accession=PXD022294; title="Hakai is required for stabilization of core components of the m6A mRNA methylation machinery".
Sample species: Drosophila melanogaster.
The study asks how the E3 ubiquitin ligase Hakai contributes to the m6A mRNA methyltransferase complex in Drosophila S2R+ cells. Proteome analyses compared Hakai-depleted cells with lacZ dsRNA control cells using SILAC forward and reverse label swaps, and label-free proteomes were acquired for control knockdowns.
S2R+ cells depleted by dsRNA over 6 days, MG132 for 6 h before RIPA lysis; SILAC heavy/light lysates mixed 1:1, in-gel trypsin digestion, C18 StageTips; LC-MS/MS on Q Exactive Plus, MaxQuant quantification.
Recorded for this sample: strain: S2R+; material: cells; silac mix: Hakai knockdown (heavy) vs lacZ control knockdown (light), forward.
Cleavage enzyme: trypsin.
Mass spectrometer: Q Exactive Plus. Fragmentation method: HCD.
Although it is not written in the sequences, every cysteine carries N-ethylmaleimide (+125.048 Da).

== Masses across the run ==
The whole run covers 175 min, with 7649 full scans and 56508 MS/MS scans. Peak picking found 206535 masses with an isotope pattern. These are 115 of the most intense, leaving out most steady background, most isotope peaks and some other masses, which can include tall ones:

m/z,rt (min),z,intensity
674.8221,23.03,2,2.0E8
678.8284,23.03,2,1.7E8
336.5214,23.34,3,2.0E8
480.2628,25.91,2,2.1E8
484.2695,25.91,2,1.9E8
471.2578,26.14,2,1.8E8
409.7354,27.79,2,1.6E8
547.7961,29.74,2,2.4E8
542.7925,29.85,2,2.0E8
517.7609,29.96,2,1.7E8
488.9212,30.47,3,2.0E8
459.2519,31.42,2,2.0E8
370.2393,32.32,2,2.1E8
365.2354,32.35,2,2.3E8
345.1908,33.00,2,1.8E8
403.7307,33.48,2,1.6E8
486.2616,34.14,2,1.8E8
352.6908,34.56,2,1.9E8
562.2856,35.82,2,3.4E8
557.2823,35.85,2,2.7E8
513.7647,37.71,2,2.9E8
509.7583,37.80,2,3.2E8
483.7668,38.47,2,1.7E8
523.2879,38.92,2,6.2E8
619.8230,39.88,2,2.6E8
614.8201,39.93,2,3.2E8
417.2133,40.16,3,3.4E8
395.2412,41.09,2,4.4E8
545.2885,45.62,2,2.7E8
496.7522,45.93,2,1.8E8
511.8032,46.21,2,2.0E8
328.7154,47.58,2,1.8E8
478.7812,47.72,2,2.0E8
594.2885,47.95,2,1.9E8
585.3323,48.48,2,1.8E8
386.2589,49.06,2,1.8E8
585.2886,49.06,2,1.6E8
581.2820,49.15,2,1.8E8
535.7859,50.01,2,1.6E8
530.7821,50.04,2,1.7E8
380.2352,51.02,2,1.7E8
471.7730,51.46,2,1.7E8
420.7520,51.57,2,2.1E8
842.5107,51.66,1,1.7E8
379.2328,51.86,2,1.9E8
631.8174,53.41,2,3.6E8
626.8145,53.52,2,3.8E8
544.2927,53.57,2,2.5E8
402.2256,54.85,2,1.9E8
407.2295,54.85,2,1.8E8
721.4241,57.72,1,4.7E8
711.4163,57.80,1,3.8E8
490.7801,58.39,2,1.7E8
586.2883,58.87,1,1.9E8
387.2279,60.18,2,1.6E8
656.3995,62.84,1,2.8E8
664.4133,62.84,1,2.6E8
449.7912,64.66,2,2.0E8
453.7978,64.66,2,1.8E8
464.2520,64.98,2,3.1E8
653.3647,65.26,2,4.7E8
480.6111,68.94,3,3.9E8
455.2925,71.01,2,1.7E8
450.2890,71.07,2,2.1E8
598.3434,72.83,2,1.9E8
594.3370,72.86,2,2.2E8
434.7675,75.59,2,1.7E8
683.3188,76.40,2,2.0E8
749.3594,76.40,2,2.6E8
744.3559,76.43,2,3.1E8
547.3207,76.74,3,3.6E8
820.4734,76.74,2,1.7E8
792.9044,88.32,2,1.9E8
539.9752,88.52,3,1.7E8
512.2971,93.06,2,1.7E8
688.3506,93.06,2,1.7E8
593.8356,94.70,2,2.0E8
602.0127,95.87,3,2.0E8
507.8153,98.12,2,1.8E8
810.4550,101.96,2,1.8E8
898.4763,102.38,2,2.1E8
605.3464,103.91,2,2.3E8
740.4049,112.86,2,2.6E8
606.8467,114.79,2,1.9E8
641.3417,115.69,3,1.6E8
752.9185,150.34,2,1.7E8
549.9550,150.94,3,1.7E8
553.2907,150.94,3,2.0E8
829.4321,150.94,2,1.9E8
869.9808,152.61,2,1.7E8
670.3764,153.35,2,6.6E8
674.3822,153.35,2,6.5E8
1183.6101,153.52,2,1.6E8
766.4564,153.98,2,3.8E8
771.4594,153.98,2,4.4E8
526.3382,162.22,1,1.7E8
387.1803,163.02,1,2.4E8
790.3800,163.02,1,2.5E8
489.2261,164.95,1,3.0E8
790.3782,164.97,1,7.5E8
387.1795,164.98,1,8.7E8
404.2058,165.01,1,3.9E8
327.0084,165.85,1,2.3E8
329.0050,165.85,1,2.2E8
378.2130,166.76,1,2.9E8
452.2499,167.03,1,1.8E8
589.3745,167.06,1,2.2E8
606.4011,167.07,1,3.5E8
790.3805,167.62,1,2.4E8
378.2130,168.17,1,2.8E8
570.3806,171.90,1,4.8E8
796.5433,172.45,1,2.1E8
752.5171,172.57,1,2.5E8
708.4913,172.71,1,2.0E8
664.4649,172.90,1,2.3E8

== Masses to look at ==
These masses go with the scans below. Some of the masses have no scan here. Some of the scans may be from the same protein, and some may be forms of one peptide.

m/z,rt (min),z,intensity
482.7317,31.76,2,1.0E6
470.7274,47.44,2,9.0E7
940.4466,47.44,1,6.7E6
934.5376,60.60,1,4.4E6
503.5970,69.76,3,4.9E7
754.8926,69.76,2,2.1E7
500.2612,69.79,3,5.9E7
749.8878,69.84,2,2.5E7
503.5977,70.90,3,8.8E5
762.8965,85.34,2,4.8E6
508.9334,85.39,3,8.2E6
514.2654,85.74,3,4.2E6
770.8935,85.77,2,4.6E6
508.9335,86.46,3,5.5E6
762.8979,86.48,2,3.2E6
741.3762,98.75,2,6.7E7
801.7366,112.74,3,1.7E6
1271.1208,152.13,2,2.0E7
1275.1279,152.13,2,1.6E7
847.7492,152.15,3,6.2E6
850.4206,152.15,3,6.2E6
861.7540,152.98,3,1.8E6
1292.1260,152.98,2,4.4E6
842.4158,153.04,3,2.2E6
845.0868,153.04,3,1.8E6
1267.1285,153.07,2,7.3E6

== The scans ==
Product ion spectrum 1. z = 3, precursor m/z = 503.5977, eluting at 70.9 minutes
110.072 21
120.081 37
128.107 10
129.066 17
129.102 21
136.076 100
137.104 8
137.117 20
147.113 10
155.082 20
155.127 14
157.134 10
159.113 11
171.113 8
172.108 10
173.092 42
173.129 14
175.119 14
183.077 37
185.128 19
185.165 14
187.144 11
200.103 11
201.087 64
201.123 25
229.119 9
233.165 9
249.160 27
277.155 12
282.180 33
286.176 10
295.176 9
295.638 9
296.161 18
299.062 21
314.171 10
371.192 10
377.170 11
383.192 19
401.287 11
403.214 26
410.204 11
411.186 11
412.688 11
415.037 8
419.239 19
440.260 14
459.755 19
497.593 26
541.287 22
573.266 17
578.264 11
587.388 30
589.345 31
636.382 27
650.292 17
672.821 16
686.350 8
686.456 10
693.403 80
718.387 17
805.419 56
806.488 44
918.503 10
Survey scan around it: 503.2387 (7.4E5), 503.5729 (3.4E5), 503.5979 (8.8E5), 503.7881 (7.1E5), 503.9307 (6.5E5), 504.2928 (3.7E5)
Interpreted peaks:
ion	m/z
y1	185.128
y2	282.180
y3	419.239
y5	589.345
y5++	295.176
y6	718.387
y7	805.419
y7++	403.214
y8	918.503
y8++	459.755
y9++	541.287
b2	200.103
b2-NH3	183.077
b4-H2O	410.204
b4-NH3	411.186
b5-H2O	573.266
b6-H2O	686.350
a2	172.108
precursor-H2O+++	497.593
imm. H	110.072
imm. Y	136.076
Assignment: QADIYLSEGLHPR[Label:13C(6)15N(4)]
Match confidence: 0.99
Protein: Chaperonin containing TCP1 subunit 6 (CCT6, Q9VXQ5)

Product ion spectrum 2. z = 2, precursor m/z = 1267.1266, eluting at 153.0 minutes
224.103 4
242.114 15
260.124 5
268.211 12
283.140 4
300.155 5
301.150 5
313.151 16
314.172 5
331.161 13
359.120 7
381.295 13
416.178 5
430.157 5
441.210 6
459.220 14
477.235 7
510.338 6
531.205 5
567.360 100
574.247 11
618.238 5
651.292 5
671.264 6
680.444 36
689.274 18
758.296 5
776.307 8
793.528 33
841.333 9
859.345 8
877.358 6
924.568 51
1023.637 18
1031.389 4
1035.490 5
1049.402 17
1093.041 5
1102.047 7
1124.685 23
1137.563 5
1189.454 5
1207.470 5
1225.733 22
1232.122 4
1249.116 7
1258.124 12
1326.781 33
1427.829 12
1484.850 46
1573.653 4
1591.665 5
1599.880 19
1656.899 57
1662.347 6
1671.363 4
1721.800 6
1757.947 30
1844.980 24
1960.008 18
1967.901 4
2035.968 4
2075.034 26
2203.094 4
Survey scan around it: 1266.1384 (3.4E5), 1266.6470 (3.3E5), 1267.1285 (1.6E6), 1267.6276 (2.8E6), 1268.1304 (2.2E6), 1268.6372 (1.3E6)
Interpreted peaks:
ion	m/z
y2	268.211
y3	381.295
y4	510.338
y5	567.360
y6	680.444
y7	793.528
y8	924.568
y9	1023.637
y10	1124.685
y11	1225.733
y12	1326.781
y13	1427.829
y14	1484.850
y15	1599.880
y16	1656.899
y17	1757.947
y18	1844.980
y19	1960.008
y20	2075.034
y21	2203.094
y21++	1102.047
y22++	1137.563
b3	260.124
b4	331.161
b5	459.220
b6	574.247
b7	689.274
b8	776.307
b9	877.358
b11	1049.402
b13	1207.470
y21-H2O++	1093.041
b3-H2O	242.114
b4-H2O	313.151
b5-H2O	441.210
b7-H2O	671.264
b8-H2O	758.296
b9-H2O	859.345
b11-H2O	1031.389
b13-H2O	1189.454
b17-H2O	1591.665
precursor-H2O++	1258.124
internal-TAQ-H2O	283.140
internal-IGE	300.155
internal-TAQ	301.150
internal-QDD	359.120
internal-TAQD	416.178
internal-AQDD	430.157
Assignment: ASTAQDDSTGDGTTTTVMLIGELLK[Label:13C(6)15N(2)]
Match confidence: 0.99
Protein: Chaperonin containing TCP1 subunit 6 (CCT6, Q9VXQ5)

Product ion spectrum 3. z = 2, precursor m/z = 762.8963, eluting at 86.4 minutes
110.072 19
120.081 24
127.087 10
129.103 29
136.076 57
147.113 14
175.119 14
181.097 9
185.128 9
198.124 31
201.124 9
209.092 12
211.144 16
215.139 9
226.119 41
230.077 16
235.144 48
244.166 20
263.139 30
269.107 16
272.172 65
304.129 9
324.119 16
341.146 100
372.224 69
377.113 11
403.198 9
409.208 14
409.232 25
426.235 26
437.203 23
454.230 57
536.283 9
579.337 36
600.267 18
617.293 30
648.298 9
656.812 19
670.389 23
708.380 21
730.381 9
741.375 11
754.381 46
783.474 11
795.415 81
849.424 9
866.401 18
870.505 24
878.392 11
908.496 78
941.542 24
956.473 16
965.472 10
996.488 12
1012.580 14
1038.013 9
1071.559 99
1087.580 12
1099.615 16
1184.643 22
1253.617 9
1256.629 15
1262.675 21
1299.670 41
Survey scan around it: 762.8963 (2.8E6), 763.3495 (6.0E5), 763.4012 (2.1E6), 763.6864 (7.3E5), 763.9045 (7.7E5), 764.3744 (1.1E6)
Interpreted peaks:
ion	m/z
y1	175.119
y2	272.172
y3	409.232
y5	579.337
y6	708.380
y7	795.415
y8	908.496
y9	1071.559
y9++	536.283
y10	1184.643
y11	1299.670
b2	226.119
b3	341.146
b4	454.230
b5	617.293
b6	730.381
b11	1253.617
b2-NH3	209.092
b3-NH3	324.119
b4-NH3	437.203
b5-NH3	600.267
a1	127.087
a2	198.124
a4	426.235
precursor-NH3++	754.381
internal-LS	201.124
imm. H	110.072
imm. Y	136.076
Assignment: [Delta:H(2)C(2)]-QADIYLSEGLHPR
Match confidence: 0.80
Alternative assignments: another sequence or form (prob. 0.20)
Protein: Chaperonin containing TCP1 subunit 6 (CCT6, Q9VXQ5), if the peptide is right

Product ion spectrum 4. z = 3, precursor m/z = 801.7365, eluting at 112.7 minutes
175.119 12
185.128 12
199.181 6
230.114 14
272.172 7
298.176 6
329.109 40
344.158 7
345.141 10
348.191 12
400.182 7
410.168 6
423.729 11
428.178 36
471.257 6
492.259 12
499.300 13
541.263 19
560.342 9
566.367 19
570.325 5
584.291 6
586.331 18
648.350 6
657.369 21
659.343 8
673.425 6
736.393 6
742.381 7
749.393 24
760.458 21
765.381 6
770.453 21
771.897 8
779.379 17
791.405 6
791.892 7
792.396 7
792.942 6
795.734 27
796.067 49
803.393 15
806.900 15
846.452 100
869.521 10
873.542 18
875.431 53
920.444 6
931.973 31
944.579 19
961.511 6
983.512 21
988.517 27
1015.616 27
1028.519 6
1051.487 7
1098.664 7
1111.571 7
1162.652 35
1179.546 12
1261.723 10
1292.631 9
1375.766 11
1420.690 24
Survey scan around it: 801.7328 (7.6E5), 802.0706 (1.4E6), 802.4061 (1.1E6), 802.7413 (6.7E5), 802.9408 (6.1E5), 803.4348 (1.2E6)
Interpreted peaks:
ion	m/z
y1	175.119
y6	648.350
y7	749.393
y8	846.452
y8++	423.729
y9	983.512
y9++	492.259
y10	1111.571
y13++	742.381
y14++	806.900
y15++	875.431
y16++	931.973
y17++	988.517
b3	329.109
b4	428.178
b5	541.263
b7	791.405
b8	920.444
b9	1051.487
b10	1179.546
b11	1292.631
b12	1420.690
b13++	779.379
b4-H2O	410.168
a4	400.182
precursor-H2O+++	795.734
precursor-NH3+++	796.067
internal-IA	185.128
Assignment: [Acetyl]-DGNVLLHEMQIQHPTASMIAR
Match confidence: 0.50
Alternative assignments: another sequence or form (prob. 0.50)
Protein: Chaperonin containing TCP1 subunit 6 (CCT6, Q9VXQ5), if the peptide is right

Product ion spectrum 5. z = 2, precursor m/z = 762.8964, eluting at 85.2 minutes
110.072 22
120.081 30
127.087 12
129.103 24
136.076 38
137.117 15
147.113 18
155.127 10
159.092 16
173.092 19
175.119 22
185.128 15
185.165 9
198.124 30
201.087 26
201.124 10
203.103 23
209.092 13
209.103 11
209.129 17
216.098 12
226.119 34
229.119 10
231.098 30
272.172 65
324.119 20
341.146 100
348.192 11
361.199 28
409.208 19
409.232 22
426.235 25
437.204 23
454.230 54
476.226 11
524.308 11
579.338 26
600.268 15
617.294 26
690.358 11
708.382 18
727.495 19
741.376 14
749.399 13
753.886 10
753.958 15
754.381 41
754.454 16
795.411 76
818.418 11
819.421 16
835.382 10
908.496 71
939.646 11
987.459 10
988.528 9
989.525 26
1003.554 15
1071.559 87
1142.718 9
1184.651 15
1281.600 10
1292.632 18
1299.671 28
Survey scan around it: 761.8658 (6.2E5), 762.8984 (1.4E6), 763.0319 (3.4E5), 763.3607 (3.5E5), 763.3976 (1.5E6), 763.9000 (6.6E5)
Interpreted peaks:
ion	m/z
y1	175.119
y2	272.172
y3	409.232
y5	579.338
y6	708.382
y7	795.411
y8	908.496
y9	1071.559
y10	1184.651
y11	1299.671
b2	226.119
b3	341.146
b4	454.230
b5	617.294
b2-NH3	209.092
b3-NH3	324.119
b4-NH3	437.204
b5-NH3	600.268
a1	127.087
a2	198.124
a4	426.235
precursor-H2O++	753.886
precursor-NH3++	754.381
internal-LS	201.124
internal-DI	229.119
imm. H	110.072
imm. Y	136.076
Assignment: [Delta:H(2)C(2)]-QADIYLSEGLHPR
Match confidence: 0.85
Alternative assignments: another sequence or form (prob. 0.15)
Protein: Chaperonin containing TCP1 subunit 6 (CCT6, Q9VXQ5)

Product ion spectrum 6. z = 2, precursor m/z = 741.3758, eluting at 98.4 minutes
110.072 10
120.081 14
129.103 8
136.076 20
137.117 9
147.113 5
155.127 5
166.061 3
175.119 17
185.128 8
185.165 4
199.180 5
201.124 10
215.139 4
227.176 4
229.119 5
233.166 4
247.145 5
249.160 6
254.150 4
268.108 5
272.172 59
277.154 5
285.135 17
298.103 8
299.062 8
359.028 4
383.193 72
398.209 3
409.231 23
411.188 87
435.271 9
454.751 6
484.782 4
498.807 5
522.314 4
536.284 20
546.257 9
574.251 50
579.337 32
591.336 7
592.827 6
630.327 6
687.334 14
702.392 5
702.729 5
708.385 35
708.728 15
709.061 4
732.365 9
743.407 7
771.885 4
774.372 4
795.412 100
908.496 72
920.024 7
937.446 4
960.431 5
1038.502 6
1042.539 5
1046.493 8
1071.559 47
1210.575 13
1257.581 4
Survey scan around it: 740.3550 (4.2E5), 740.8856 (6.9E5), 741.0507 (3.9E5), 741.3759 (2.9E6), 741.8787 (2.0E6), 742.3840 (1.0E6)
Against scan 5, this peptide measures about 43.04 Da lighter. The peaks in common include that scan's y1, y2, y3, y5, y6, y7, y8 and y9. Shifted by that mass: scan 5's b3 to 298.103, b4 to 411.188, b5 to 574.251.
Interpreted peaks:
ion	m/z
y1	175.119
y2	272.172
y3	409.231
y4	522.314
y5	579.337
y6	708.385
y7	795.412
y7++	398.209
y8	908.496
y8++	454.751
y9	1071.559
y9++	536.284
y10++	592.827
b3	298.103
b4	411.188
b5	574.251
b6	687.334
b7	774.372
b9	960.431
b11	1210.575
a4	383.193
a5	546.257
precursor-H2O++	732.365
internal-LS	201.124
internal-DI	229.119
internal-IY-CO	249.160
internal-IY	277.154
imm. H	110.072
imm. Y	136.076
Assignment: [Gln->pyro-Glu]-QADIYLSEGLHPR
Match confidence: 0.99
Protein: Chaperonin containing TCP1 subunit 6 (CCT6, Q9VXQ5)

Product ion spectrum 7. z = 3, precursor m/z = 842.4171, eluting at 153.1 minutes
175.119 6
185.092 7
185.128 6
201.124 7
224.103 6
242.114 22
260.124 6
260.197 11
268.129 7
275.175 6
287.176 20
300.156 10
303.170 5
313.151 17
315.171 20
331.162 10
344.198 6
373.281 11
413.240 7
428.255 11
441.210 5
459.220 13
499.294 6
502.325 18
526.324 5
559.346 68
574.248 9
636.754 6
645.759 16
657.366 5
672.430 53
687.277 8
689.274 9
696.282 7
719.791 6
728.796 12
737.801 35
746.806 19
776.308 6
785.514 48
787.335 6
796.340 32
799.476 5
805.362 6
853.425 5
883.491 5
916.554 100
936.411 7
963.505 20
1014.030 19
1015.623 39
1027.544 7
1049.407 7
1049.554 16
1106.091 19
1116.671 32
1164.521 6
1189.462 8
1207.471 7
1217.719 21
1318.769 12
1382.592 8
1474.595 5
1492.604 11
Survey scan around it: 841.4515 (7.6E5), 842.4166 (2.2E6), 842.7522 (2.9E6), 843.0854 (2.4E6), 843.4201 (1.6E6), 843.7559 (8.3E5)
Against scan 2, the neutral mass is about 8.01 Da lighter. Shared peaks include scan 2's b3, b4, b5, b6, b7, b8, b11 and b13. Shifted by that mass: that scan's y2 to 260.197, y3 to 373.281, y4 to 502.325, y5 to 559.346, y6 to 672.430.
Interpreted peaks:
ion	m/z
y2	260.197
y3	373.281
y4	502.325
y5	559.346
y6	672.430
y7	785.514
y8	916.554
y9	1015.623
y10	1116.671
y11	1217.719
y12	1318.769
b3	260.124
b4	331.162
b5	459.220
b6	574.248
b7	689.274
b8	776.308
b11	1049.407
b13	1207.471
b3-H2O	242.114
b4-H2O	313.151
b5-H2O	441.210
b13-H2O	1189.462
b16-H2O	1492.604
internal-TV	201.124
internal-IGE	300.156
internal-VML	344.198
internal-LIGE	413.240
Assignment: ASTAQDDSTGDGTTTTVMLIGELLK
Match confidence: 0.99
Protein: Chaperonin containing TCP1 subunit 6 (CCT6, Q9VXQ5)

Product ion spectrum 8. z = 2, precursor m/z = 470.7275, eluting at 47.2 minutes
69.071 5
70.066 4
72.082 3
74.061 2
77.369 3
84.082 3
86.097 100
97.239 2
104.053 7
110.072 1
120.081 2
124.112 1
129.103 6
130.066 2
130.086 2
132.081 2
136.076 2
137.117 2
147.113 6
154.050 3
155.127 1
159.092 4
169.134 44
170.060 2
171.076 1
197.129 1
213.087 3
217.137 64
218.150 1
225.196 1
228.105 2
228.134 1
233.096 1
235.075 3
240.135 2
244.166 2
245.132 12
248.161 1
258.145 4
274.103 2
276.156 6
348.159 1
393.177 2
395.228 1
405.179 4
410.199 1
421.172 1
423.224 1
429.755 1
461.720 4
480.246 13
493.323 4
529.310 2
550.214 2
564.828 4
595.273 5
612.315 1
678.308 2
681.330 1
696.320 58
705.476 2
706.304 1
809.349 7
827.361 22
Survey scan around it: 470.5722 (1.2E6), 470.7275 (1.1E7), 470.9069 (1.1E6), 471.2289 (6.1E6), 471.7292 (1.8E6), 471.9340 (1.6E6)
Interpreted peaks:
ion	m/z
y1	147.113
y2	276.156
y3	423.224
y4	480.246
y5	595.273
y6	696.320
y7	827.361
b2	245.132
y1-H2O	129.103
y1-NH3	130.086
y2-H2O	258.145
y6-H2O	678.308
y7-H2O	809.349
y7-H2O++	405.179
a2	217.137
precursor-H2O++	461.720
internal-MT	233.096
internal-TDG	274.103
internal-TDGF	421.172
imm. T	74.061
imm. K-NH3	84.082
imm. L/I	86.097
imm. M	104.053
imm. F	120.081
Assignment: IMTDGFEK
Match confidence: 0.99
Protein: Chaperonin containing TCP1 subunit 6 (CCT6, Q9VXQ5)

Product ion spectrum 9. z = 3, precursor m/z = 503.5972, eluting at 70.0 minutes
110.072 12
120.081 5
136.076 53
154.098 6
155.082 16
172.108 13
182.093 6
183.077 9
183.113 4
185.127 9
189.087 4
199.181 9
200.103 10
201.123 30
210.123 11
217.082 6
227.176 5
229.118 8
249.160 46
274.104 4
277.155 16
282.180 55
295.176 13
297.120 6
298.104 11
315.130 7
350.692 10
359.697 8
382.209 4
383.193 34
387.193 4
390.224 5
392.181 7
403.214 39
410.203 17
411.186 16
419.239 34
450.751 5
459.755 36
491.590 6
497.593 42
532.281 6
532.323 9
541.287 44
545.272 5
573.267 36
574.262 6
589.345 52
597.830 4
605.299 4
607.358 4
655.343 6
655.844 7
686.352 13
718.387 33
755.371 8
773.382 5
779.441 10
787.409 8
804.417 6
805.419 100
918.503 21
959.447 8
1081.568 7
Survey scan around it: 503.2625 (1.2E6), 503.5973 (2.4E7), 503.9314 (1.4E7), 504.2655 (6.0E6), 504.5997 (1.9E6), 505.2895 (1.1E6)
The same precursor as scan 1. Recurring here: scan 1's y5, y5++, y6, y7, y7++, y8, y8++ and y9++.
Interpreted peaks:
ion	m/z
y1	185.127
y2	282.180
y3	419.239
y3++	210.123
y4	532.323
y5	589.345
y5++	295.176
y6	718.387
y6++	359.697
y7	805.419
y7++	403.214
y8	918.503
y8++	459.755
y9	1081.568
y9++	541.287
y10++	597.830
y11++	655.343
b2	200.103
b3	315.130
y6-H2O++	350.692
y7-H2O	787.409
y8-H2O++	450.751
y9-H2O++	532.281
b2-H2O	182.093
b2-NH3	183.077
b3-H2O	297.120
b3-NH3	298.104
b4-H2O	410.203
b4-NH3	411.186
b5-H2O	573.267
b6-H2O	686.352
b7-H2O	773.382
b9-H2O	959.447
b11-H2O++	605.299
a2	172.108
precursor-H2O+++	497.593
internal-LS-H2O	183.113
internal-SE-CO	189.087
internal-LS	201.123
internal-SE	217.082
internal-DI	229.118
internal-IY-CO	249.160
internal-SEG	274.104
internal-IY	277.155
internal-DIY	392.181
imm. H	110.072
imm. Y	136.076
y11++ isotope	655.844
Assignment: QADIYLSEGLHPR[Label:13C(6)15N(4)]
Match confidence: 0.99
Protein: Chaperonin containing TCP1 subunit 6 (CCT6, Q9VXQ5)

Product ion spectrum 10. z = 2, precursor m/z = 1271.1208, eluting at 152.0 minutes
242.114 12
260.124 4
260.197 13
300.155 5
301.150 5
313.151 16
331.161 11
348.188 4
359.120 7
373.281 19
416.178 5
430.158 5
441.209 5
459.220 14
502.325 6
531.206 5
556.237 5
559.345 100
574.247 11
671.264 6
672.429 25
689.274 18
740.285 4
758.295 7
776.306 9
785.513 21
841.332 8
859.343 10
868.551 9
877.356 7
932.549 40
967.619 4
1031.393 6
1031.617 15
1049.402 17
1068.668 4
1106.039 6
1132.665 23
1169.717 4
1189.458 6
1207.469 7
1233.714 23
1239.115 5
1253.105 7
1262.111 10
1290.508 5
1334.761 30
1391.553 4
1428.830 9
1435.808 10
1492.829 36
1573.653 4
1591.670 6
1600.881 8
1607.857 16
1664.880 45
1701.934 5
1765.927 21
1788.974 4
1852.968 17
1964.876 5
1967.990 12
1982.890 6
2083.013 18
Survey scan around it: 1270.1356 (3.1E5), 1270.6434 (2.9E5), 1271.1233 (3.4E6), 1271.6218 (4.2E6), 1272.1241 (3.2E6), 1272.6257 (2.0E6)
Relative to scan 7, this peptide measures about 16.00 Da heavier. Recurring here: that scan's b11, b13, y2, y3, y4, y5, y6 and y7. Shifted by that mass: that scan's y8 to 932.549, y9 to 1031.617, y10 to 1132.665, y11 to 1233.714, y12 to 1334.761.
Interpreted peaks:
ion	m/z
y2	260.197
y3	373.281
y4	502.325
y5	559.345
y6	672.429
y7	785.513
y8	932.549
y9	1031.617
y10	1132.665
y11	1233.714
y12	1334.761
y13	1435.808
y14	1492.829
y15	1607.857
y16	1664.880
y17	1765.927
y18	1852.968
y19	1967.990
y20	2083.013
y21++	1106.039
b3	260.124
b4	331.161
b5	459.220
b6	574.247
b7	689.274
b8	776.306
b9	877.356
b11	1049.402
b13	1207.469
b20	1982.890
y8-CH4SO	868.551
y9-CH4SO	967.619
y10-CH4SO	1068.668
y11-CH4SO	1169.717
y14-CH4SO	1428.830
y16-CH4SO	1600.881
y17-CH4SO	1701.934
b3-H2O	242.114
b4-H2O	313.151
b5-H2O	441.209
b6-H2O	556.237
b7-H2O	671.264
b8-H2O	758.295
b9-H2O	859.343
b11-H2O	1031.393
b13-H2O	1189.458
b14-H2O	1290.508
b15-H2O	1391.553
b17-H2O	1591.670
b20-H2O	1964.876
precursor-CH4SO++	1239.115
precursor-H2O++	1262.111
internal-IGE	300.155
internal-TAQ	301.150
internal-QDD	359.120
internal-TAQD	416.178
internal-AQDD	430.158
Assignment: ASTAQDDSTGDGTTTTVM[Oxidation]LIGELLK
Match confidence: 0.99
Protein: Chaperonin containing TCP1 subunit 6 (CCT6, Q9VXQ5)

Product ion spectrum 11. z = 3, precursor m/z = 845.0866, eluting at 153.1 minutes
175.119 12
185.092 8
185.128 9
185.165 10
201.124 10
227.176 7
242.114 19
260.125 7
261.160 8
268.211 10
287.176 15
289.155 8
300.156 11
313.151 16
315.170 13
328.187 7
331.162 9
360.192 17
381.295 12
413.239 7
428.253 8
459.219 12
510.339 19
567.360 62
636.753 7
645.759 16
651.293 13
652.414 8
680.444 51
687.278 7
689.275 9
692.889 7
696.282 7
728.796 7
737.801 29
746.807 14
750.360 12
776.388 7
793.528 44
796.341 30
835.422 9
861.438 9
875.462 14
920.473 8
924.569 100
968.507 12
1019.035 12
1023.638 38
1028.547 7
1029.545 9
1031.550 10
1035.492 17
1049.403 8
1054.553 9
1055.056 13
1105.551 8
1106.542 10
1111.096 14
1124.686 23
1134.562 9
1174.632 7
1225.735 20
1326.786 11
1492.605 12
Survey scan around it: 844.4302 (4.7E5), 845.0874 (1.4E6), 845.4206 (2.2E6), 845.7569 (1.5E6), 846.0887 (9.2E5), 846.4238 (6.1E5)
The same neutral mass as scan 2, in a different charge state and at about the same time. Shared peaks include scan 2's y5, y6, y7, y8, y9, y10, y11 and y12.
Interpreted peaks:
ion	m/z
y2	268.211
y3	381.295
y4	510.339
y5	567.360
y6	680.444
y7	793.528
y8	924.569
y9	1023.638
y10	1124.686
y11	1225.735
y12	1326.786
b3	260.125
b4	331.162
b5	459.219
b7	689.275
b11	1049.403
b3-H2O	242.114
b4-H2O	313.151
b16-H2O	1492.605
internal-TV	201.124
internal-LI	227.176
internal-IGE	300.156
internal-LIGE	413.239
Assignment: ASTAQDDSTGDGTTTTVMLIGELLK[Label:13C(6)15N(2)]
Match confidence: 0.99
Protein: Chaperonin containing TCP1 subunit 6 (CCT6, Q9VXQ5)

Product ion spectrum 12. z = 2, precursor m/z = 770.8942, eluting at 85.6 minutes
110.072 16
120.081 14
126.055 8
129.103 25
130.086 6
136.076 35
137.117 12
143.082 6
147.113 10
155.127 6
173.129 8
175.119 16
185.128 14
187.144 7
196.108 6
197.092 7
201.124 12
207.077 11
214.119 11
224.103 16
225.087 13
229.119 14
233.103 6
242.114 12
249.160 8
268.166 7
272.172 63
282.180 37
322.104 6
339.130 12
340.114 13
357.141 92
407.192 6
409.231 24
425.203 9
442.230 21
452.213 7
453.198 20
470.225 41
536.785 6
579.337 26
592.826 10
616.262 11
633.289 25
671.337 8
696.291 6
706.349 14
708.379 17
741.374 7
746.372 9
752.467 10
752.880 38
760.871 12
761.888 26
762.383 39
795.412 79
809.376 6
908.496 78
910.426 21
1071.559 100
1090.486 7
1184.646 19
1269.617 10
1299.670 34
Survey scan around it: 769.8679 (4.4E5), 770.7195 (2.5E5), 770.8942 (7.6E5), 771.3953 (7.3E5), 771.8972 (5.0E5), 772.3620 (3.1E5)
Interpreted peaks: nothing assigned
Assignment: no peptide assigned

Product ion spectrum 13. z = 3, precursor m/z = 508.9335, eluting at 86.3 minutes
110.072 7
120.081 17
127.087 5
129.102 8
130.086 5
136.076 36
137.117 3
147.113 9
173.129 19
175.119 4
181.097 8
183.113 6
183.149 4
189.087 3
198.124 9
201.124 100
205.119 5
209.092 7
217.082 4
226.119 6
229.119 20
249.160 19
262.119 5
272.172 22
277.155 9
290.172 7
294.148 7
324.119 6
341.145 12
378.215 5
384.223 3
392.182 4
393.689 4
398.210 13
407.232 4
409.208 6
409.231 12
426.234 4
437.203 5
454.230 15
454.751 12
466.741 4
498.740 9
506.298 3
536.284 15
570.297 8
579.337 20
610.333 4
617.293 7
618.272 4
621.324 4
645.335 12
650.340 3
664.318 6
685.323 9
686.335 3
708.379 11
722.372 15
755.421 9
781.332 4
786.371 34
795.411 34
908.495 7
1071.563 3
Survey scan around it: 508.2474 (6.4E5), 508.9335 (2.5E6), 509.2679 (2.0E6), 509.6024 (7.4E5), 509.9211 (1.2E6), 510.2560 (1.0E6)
Same neutral mass as scan 5, at another charge. The peaks in common include scan 5's y1, y2, y3, y5, y6, y7, y8 and y9.
Interpreted peaks:
ion	m/z
y1	175.119
y2	272.172
y3	409.231
y3++	205.119
y5	579.337
y5++	290.172
y6	708.379
y7	795.411
y7++	398.210
y8	908.495
y8++	454.751
y9	1071.563
y9++	536.284
y11++	650.340
b2	226.119
b3	341.145
b4	454.230
b5	617.293
b2-NH3	209.092
b3-NH3	324.119
b4-NH3	437.203
a1	127.087
a2	198.124
a4	426.234
internal-LS-CO	173.129
internal-LS-H2O	183.113
internal-SE-CO	189.087
internal-LS	201.124
internal-SE	217.082
internal-DI	229.119
internal-IY-CO	249.160
internal-IY	277.155
internal-DIY	392.182
imm. H	110.072
imm. Y	136.076
Assignment: [Delta:H(2)C(2)]-QADIYLSEGLHPR
Match confidence: 0.85
Alternative assignments: another sequence or form (prob. 0.15)
Protein: Chaperonin containing TCP1 subunit 6 (CCT6, Q9VXQ5)

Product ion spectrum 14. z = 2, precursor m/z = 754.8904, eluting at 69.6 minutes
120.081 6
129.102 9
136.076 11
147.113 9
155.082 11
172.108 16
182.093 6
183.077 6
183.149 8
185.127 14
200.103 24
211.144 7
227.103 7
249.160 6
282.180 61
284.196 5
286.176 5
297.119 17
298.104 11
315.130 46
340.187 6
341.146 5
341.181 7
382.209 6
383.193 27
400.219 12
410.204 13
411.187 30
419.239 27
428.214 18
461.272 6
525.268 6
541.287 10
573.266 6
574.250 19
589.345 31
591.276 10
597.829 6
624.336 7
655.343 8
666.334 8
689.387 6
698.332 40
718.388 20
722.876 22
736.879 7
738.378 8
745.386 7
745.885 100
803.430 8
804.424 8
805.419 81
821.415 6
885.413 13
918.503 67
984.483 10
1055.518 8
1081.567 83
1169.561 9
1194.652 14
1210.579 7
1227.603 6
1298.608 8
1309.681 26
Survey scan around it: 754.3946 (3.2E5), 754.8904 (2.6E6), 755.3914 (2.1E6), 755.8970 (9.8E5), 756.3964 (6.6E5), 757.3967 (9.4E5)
The same neutral mass as scan 9, at another charge and at about the same time. The peaks in common include that scan's y5, y6, y7, y8, y9, y9++, y10++ and y11++.
Interpreted peaks:
ion	m/z
y1	185.127
y2	282.180
y3	419.239
y5	589.345
y6	718.388
y7	805.419
y8	918.503
y9	1081.567
y9++	541.287
y10	1194.652
y10++	597.829
y11	1309.681
y11++	655.343
b2	200.103
b3	315.130
b4	428.214
b5	591.276
b11	1227.603
b2-H2O	182.093
b2-NH3	183.077
b3-H2O	297.119
b3-NH3	298.104
b4-H2O	410.204
b4-NH3	411.187
b5-H2O	573.266
b5-NH3	574.250
b11-NH3	1210.579
a2	172.108
a4	400.219
precursor-H2O++	745.885
imm. Y	136.076
Assignment: QADIYLSEGLHPR[Label:13C(6)15N(4)]
Match confidence: 0.99
Protein: Chaperonin containing TCP1 subunit 6 (CCT6, Q9VXQ5)

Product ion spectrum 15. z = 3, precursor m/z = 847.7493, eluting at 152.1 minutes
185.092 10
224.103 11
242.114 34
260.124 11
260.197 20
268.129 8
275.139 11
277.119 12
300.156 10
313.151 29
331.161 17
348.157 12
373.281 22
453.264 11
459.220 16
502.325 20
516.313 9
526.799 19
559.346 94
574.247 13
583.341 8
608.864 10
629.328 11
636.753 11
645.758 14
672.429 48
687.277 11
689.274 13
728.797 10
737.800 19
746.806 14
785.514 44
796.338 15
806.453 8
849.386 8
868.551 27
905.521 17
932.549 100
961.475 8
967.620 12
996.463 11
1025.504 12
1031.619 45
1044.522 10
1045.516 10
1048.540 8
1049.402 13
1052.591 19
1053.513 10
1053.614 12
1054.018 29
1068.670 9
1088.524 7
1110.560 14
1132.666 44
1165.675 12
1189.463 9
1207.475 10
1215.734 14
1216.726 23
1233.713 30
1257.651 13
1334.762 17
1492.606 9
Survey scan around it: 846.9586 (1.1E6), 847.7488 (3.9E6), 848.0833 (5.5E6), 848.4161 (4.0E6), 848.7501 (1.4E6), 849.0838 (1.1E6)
Same neutral mass as scan 10, at another charge and at about the same time. Shared peaks include that scan's y5, y6, y7, y8, y9, y10, y11 and y12.
Interpreted peaks:
ion	m/z
y2	260.197
y3	373.281
y4	502.325
y5	559.346
y6	672.429
y7	785.514
y8	932.549
y9	1031.619
y9++	516.313
y10	1132.666
y11	1233.713
y12	1334.762
b3	260.124
b4	331.161
b5	459.220
b6	574.247
b7	689.274
b11	1049.402
b13	1207.475
y8-CH4SO	868.551
y9-CH4SO	967.620
y10-CH4SO	1068.670
b3-H2O	242.114
b4-H2O	313.151
b13-H2O	1189.463
b16-H2O	1492.606
internal-IGE	300.156
internal-TVM[Oxidation]	348.157
Assignment: ASTAQDDSTGDGTTTTVM[Oxidation]LIGELLK
Match confidence: 0.99
Protein: Chaperonin containing TCP1 subunit 6 (CCT6, Q9VXQ5)

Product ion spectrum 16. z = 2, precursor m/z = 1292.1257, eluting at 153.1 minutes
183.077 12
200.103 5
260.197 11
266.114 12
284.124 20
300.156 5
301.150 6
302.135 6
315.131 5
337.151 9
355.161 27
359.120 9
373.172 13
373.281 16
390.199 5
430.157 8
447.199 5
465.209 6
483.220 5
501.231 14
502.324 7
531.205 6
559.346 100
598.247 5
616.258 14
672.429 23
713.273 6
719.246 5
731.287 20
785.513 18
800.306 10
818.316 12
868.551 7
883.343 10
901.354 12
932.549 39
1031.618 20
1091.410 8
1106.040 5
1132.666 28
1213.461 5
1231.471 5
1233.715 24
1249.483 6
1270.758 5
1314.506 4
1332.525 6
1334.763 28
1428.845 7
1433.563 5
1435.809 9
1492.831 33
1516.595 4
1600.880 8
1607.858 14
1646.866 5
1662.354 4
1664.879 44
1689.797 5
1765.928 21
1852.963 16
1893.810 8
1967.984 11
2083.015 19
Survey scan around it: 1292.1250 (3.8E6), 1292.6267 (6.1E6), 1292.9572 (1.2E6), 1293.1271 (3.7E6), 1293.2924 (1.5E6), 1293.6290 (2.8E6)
Relative to scan 10, the neutral mass is about 42.01 Da heavier. Recurring here: scan 10's y14, y15, y16, y17, y18, y19, y20 and y21++. Moved by the same mass: scan 10's b3 to 302.135, b4 to 373.172, b5 to 501.231, b6 to 616.258, b7 to 731.287.
Interpreted peaks:
ion	m/z
y2	260.197
y3	373.281
y4	502.324
y5	559.346
y6	672.429
y7	785.513
y8	932.549
y9	1031.618
y10	1132.666
y11	1233.715
y12	1334.763
y13	1435.809
y14	1492.831
y15	1607.858
y16	1664.879
y17	1765.928
y18	1852.963
y19	1967.984
y20	2083.015
y21++	1106.040
b3	302.135
b4	373.172
b5	501.231
b6	616.258
b7	731.287
b8	818.316
b11	1091.410
b13	1249.483
y8-CH4SO	868.551
y12-CH4SO	1270.758
y16-CH4SO	1600.880
y16-H2O	1646.866
b2-H2O	183.077
b3-H2O	284.124
b4-H2O	355.161
b5-H2O	483.220
b6-H2O	598.247
b7-H2O	713.273
b8-H2O	800.306
b9-H2O	901.354
b13-H2O	1231.471
b14-H2O	1332.525
b15-H2O	1433.563
b19-H2O	1893.810
internal-AQ	200.103
internal-IGE	300.156
internal-TAQ	301.150
internal-AQD	315.131
internal-QDD	359.120
internal-AQDD	430.157
Assignment: [Acetyl]-ASTAQDDSTGDGTTTTVM[Oxidation]LIGELLK
Match confidence: 0.85
Alternative assignments: another sequence or form (prob. 0.15)
Protein: Chaperonin containing TCP1 subunit 6 (CCT6, Q9VXQ5)

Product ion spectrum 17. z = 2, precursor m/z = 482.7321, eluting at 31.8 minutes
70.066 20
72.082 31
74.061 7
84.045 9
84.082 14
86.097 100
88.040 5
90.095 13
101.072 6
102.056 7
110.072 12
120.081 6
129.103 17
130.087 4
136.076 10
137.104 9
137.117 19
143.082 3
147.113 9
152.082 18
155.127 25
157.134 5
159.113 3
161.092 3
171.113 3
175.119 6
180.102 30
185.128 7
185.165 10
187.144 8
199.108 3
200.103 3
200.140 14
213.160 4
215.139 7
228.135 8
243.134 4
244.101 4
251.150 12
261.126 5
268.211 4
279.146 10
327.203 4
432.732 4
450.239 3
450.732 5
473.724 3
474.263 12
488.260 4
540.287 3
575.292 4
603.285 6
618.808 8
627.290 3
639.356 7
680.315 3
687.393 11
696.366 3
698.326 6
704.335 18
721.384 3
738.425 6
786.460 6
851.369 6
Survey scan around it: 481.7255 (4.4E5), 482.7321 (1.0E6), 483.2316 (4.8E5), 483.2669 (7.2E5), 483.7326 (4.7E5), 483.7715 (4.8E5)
Interpreted peaks:
ion	m/z
y1	155.127
y4	488.260
y5	603.285
y6	704.335
y7	851.369
b2	261.126
y1-H2O	137.117
precursor-CH4SO++	450.732
precursor-H2O++	473.724
imm. T	74.061
imm. E-H2O	84.045
imm. L/I	86.097
imm. D	88.040
imm. E	102.056
imm. F	120.081
Assignment: IM[Oxidation]TDGFEK[Label:13C(6)15N(2)]
Match confidence: 0.85
Alternative assignments: another sequence or form (prob. 0.15)
Protein: Chaperonin containing TCP1 subunit 6 (CCT6, Q9VXQ5)

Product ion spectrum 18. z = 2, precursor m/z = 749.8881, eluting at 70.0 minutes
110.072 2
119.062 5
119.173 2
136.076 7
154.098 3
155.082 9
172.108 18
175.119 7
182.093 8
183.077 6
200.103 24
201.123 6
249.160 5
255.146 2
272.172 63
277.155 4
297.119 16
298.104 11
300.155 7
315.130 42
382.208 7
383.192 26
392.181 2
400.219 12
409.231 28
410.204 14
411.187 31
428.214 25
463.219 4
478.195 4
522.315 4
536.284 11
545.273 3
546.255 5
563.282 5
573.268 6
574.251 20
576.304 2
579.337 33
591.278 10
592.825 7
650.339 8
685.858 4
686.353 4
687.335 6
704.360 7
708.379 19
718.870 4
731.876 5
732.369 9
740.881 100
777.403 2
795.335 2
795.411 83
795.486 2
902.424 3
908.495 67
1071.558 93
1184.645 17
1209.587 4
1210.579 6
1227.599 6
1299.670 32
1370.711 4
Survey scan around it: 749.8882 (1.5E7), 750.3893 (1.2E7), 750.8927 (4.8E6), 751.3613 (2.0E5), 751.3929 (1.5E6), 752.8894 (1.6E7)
Compared with scan 14, the neutral mass is about 10.00 Da lighter. Recurring here: that scan's b2, b3, b4, b5 and b11. Shifted by that mass: that scan's y1 to 175.119, y2 to 272.172, y3 to 409.231, y5 to 579.337, y6 to 708.379.
Interpreted peaks:
ion	m/z
y1	175.119
y2	272.172
y3	409.231
y4	522.315
y5	579.337
y6	708.379
y7	795.411
y8	908.495
y9	1071.558
y9++	536.284
y10	1184.645
y10++	592.825
y11	1299.670
y11++	650.339
y12	1370.711
y12++	685.858
b2	200.103
b3	315.130
b4	428.214
b5	591.278
b6	704.360
b11	1227.599
y2-NH3	255.146
y7-H2O	777.403
b2-H2O	182.093
b2-NH3	183.077
b3-H2O	297.119
b3-NH3	298.104
b4-H2O	410.204
b4-NH3	411.187
b5-H2O	573.268
b5-NH3	574.251
b6-H2O	686.353
b6-NH3	687.335
b8-H2O	902.424
b11-H2O	1209.587
b11-NH3	1210.579
a2	172.108
a4	400.219
a5	563.282
precursor-H2O++	740.881
internal-LS	201.123
internal-IY-CO	249.160
internal-IY	277.155
internal-ADI	300.155
internal-DIY	392.181
internal-ADIY	463.219
imm. H	110.072
imm. Y	136.076
Assignment: QADIYLSEGLHPR
Match confidence: 0.99
Protein: Chaperonin containing TCP1 subunit 6 (CCT6, Q9VXQ5)

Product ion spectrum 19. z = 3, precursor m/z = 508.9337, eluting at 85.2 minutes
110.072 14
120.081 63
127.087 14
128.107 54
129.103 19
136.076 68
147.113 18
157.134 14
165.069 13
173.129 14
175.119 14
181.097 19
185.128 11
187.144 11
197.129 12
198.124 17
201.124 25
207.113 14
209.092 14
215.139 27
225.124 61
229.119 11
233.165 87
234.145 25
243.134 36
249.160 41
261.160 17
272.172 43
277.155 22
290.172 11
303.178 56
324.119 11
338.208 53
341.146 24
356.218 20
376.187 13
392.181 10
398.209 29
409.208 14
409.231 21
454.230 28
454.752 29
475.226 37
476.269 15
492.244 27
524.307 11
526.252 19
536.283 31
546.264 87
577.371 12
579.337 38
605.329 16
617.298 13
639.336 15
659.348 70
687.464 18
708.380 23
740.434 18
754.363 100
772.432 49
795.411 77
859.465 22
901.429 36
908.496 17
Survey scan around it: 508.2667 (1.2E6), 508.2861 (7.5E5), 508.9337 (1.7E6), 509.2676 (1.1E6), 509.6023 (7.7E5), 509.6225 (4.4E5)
The same precursor as scan 13. Recurring here: that scan's y5, y5++, y6, y7, y7++, y8, y8++ and y9++.
Interpreted peaks:
ion	m/z
y1	175.119
y2	272.172
y3	409.231
y5	579.337
y5++	290.172
y6	708.380
y7	795.411
y7++	398.209
y8	908.496
y8++	454.752
y9++	536.283
b3	341.146
b4	454.230
b5	617.298
b2-NH3	209.092
b3-NH3	324.119
a1	127.087
a2	198.124
internal-DIY	392.181
imm. H	110.072
imm. Y	136.076
Assignment: [Delta:H(2)C(2)]-QADIYLSEGLHPR
Match confidence: 0.85
Alternative assignments: another sequence or form (prob. 0.15)
Protein: Chaperonin containing TCP1 subunit 6 (CCT6, Q9VXQ5)

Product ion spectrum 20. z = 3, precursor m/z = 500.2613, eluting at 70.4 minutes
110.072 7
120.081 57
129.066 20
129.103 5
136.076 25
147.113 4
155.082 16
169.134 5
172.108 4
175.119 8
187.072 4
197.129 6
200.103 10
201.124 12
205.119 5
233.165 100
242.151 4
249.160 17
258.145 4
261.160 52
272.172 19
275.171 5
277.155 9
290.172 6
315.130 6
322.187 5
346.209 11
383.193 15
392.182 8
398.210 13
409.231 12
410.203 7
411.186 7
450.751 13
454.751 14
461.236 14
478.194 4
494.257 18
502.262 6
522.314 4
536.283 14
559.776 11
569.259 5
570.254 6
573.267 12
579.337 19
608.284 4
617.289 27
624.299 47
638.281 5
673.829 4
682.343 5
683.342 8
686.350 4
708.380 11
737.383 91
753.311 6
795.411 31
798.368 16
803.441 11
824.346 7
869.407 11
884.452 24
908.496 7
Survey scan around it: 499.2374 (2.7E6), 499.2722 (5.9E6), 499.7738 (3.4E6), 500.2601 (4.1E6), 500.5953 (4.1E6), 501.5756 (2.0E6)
The same neutral mass as scan 18, at another charge and at about the same time. Recurring here: scan 18's y2, y3, y4, y5, y6, y7, y8 and y9++.
Interpreted peaks:
ion	m/z
y1	175.119
y2	272.172
y3	409.231
y3++	205.119
y4	522.314
y5	579.337
y5++	290.172
y6	708.380
y7	795.411
y7++	398.210
y8	908.496
y8++	454.751
y9++	536.283
b2	200.103
b3	315.130
b4-H2O	410.203
b4-NH3	411.186
b5-H2O	573.267
b6-H2O	686.350
a2	172.108
precursor-H2O+++	494.257
internal-DIY	392.182
imm. H	110.072
imm. Y	136.076
Assignment: QADIYLSEGLHPR
Match confidence: 0.99
Protein: Chaperonin containing TCP1 subunit 6 (CCT6, Q9VXQ5)

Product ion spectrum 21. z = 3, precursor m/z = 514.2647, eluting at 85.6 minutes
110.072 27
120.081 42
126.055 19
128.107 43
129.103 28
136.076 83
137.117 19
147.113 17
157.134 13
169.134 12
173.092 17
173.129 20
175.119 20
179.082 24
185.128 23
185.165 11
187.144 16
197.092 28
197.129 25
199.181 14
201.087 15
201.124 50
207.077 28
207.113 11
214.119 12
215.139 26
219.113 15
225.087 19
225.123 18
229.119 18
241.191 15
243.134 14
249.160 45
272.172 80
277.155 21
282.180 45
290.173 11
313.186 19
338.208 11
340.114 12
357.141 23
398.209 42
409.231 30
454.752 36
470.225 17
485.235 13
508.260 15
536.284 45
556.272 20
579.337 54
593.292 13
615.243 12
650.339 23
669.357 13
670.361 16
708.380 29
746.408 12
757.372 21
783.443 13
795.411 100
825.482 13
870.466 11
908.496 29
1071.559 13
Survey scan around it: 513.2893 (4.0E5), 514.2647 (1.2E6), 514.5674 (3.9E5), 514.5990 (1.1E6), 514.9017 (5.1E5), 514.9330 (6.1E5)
Relative to scan 20, this peptide measures about 42.01 Da heavier. The peaks in common include that scan's y5, y5++, y6, y7, y7++, y8, y8++ and y9++. Shifted by that mass: that scan's b3 to 357.141.
Interpreted peaks:
ion	m/z
y1	175.119
y2	272.172
y3	409.231
y5	579.337
y5++	290.173
y6	708.380
y7	795.411
y7++	398.209
y8	908.496
y8++	454.752
y9	1071.559
y9++	536.284
y11++	650.339
b3	357.141
b4	470.225
b2-NH3	225.087
b3-NH3	340.114
a2	214.119
precursor-H2O+++	508.260
internal-LS-CO	173.129
internal-LS	201.124
internal-DI	229.119
internal-IY-CO	249.160
internal-IY	277.155
imm. H	110.072
imm. Y	136.076
Assignment: [Acetyl]-QADIYLSEGLHPR
Match confidence: 0.85
Alternative assignments: another sequence or form (prob. 0.15)
Protein: Chaperonin containing TCP1 subunit 6 (CCT6, Q9VXQ5)

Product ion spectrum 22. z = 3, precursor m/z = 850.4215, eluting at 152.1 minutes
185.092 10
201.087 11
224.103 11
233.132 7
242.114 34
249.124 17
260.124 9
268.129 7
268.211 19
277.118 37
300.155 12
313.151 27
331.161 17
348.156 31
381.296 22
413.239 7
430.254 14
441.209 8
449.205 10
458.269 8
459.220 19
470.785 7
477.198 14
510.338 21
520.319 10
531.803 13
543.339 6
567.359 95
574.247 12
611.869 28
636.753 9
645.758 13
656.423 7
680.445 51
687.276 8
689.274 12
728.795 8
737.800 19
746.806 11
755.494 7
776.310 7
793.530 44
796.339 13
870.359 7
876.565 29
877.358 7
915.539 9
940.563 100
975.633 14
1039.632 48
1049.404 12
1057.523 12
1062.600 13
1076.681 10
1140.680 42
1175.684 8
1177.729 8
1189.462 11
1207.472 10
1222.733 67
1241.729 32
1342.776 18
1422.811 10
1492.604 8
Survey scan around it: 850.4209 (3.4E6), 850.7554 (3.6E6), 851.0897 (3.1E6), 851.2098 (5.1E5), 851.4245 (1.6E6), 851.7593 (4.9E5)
Against scan 10, this peptide measures about 8.02 Da heavier. Shared peaks include that scan's b4, b5, b6, b7, b8, b9, b11 and b13. Moved by the same mass: scan 10's y2 to 268.211, y3 to 381.296, y4 to 510.338, y5 to 567.359, y6 to 680.445.
Interpreted peaks:
ion	m/z
y2	268.211
y3	381.296
y4	510.338
y5	567.359
y6	680.445
y7	793.530
y8	940.563
y8++	470.785
y9	1039.632
y9++	520.319
y10	1140.680
y11	1241.729
y12	1342.776
b3	260.124
b4	331.161
b5	459.220
b6	574.247
b7	689.274
b8	776.310
b9	877.358
b11	1049.404
b13	1207.472
y8-CH4SO	876.565
y9-CH4SO	975.633
y10-CH4SO	1076.681
y11-CH4SO	1177.729
b3-H2O	242.114
b4-H2O	313.151
b5-H2O	441.209
b13-H2O	1189.462
b16-H2O	1492.604
internal-IGE	300.155
internal-TVM[Oxidation]	348.156
internal-LIGE	413.239
internal-TTVM[Oxidation]	449.205
Assignment: ASTAQDDSTGDGTTTTVM[Oxidation]LIGELLK[Label:13C(6)15N(2)]
Match confidence: 0.99
Protein: Chaperonin containing TCP1 subunit 6 (CCT6, Q9VXQ5)

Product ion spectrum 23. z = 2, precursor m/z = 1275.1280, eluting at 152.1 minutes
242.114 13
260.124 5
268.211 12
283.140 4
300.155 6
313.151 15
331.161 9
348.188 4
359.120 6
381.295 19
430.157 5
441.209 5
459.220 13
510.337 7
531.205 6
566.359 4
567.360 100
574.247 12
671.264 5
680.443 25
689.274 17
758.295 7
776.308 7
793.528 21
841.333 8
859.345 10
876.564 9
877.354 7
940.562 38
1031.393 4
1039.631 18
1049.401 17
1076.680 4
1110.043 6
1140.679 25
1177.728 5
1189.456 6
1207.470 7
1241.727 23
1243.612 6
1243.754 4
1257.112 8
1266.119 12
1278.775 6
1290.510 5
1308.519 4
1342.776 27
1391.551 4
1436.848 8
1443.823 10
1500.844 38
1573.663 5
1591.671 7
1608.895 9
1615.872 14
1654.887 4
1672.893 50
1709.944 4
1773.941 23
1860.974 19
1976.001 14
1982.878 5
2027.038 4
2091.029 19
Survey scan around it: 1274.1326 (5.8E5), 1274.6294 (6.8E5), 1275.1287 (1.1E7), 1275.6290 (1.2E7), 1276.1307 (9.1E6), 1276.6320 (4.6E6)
The same neutral mass as scan 22, at another charge and at about the same time. The peaks in common include that scan's y5, y6, y7, y8, y9, y10, y11 and y12.
Interpreted peaks:
ion	m/z
y2	268.211
y3	381.295
y4	510.337
y5	567.360
y6	680.443
y7	793.528
y8	940.562
y9	1039.631
y10	1140.679
y11	1241.727
y12	1342.776
y13	1443.823
y14	1500.844
y15	1615.872
y16	1672.893
y17	1773.941
y18	1860.974
y19	1976.001
y20	2091.029
y21++	1110.043
b3	260.124
b4	331.161
b5	459.220
b6	574.247
b7	689.274
b8	776.308
b9	877.354
b11	1049.401
b13	1207.470
b14	1308.519
b20	1982.878
y8-CH4SO	876.564
y10-CH4SO	1076.680
y11-CH4SO	1177.728
y12-CH4SO	1278.775
y14-CH4SO	1436.848
y16-CH4SO	1608.895
y16-H2O	1654.887
y17-CH4SO	1709.944
y20-CH4SO	2027.038
b3-H2O	242.114
b4-H2O	313.151
b5-H2O	441.209
b7-H2O	671.264
b8-H2O	758.295
b9-H2O	859.345
b11-H2O	1031.393
b13-H2O	1189.456
b14-H2O	1290.510
b15-H2O	1391.551
b17-H2O	1591.671
precursor-H2O++	1266.119
internal-IGE	300.155
internal-QDD	359.120
internal-AQDD	430.157
Assignment: ASTAQDDSTGDGTTTTVM[Oxidation]LIGELLK[Label:13C(6)15N(2)]
Match confidence: 0.99
Protein: Chaperonin containing TCP1 subunit 6 (CCT6, Q9VXQ5)

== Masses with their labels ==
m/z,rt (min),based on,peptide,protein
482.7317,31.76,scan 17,IM[Oxidation]TDGFEK[Label:13C(6)15N(2)],CCT6
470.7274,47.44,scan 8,IMTDGFEK,CCT6
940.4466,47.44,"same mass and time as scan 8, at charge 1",IMTDGFEK,CCT6
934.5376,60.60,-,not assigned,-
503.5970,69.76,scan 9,QADIYLSEGLHPR[Label:13C(6)15N(4)],CCT6
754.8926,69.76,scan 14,QADIYLSEGLHPR[Label:13C(6)15N(4)],CCT6
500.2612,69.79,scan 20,QADIYLSEGLHPR,CCT6
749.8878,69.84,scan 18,QADIYLSEGLHPR,CCT6
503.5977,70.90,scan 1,QADIYLSEGLHPR[Label:13C(6)15N(4)],CCT6
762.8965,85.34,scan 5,[Delta:H(2)C(2)]-QADIYLSEGLHPR,CCT6
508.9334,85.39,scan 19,[Delta:H(2)C(2)]-QADIYLSEGLHPR,CCT6
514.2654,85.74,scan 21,[Acetyl]-QADIYLSEGLHPR,CCT6
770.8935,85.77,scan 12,not assigned,-
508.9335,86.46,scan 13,[Delta:H(2)C(2)]-QADIYLSEGLHPR,CCT6
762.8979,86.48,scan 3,[Delta:H(2)C(2)]-QADIYLSEGLHPR (uncertain),"CCT6, if the peptide is right"
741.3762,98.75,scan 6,[Gln->pyro-Glu]-QADIYLSEGLHPR,CCT6
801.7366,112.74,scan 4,[Acetyl]-DGNVLLHEMQIQHPTASMIAR (uncertain),"CCT6, if the peptide is right"
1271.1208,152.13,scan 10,ASTAQDDSTGDGTTTTVM[Oxidation]LIGELLK,CCT6
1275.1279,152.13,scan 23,ASTAQDDSTGDGTTTTVM[Oxidation]LIGELLK[Label:13C(6)15N(2)],CCT6
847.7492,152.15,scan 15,ASTAQDDSTGDGTTTTVM[Oxidation]LIGELLK,CCT6
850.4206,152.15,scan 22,ASTAQDDSTGDGTTTTVM[Oxidation]LIGELLK[Label:13C(6)15N(2)],CCT6
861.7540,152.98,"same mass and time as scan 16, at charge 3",[Acetyl]-ASTAQDDSTGDGTTTTVM[Oxidation]LIGELLK,CCT6
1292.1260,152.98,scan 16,[Acetyl]-ASTAQDDSTGDGTTTTVM[Oxidation]LIGELLK,CCT6
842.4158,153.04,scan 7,ASTAQDDSTGDGTTTTVMLIGELLK,CCT6
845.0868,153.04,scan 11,ASTAQDDSTGDGTTTTVMLIGELLK[Label:13C(6)15N(2)],CCT6
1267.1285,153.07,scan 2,ASTAQDDSTGDGTTTTVMLIGELLK[Label:13C(6)15N(2)],CCT6

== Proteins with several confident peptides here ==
- Scans 1, 2, 5, 6, 7, 8, 9, 10, 11, 13, 14, 15, 16, 17, 18, 19, 20, 21, 22 and 23: 3 peptides of Chaperonin containing TCP1 subunit 6 (CCT6, Q9VXQ5). These scans cover residues 80-125 of its 533 residues. Scans 3 and 4 may belong here too.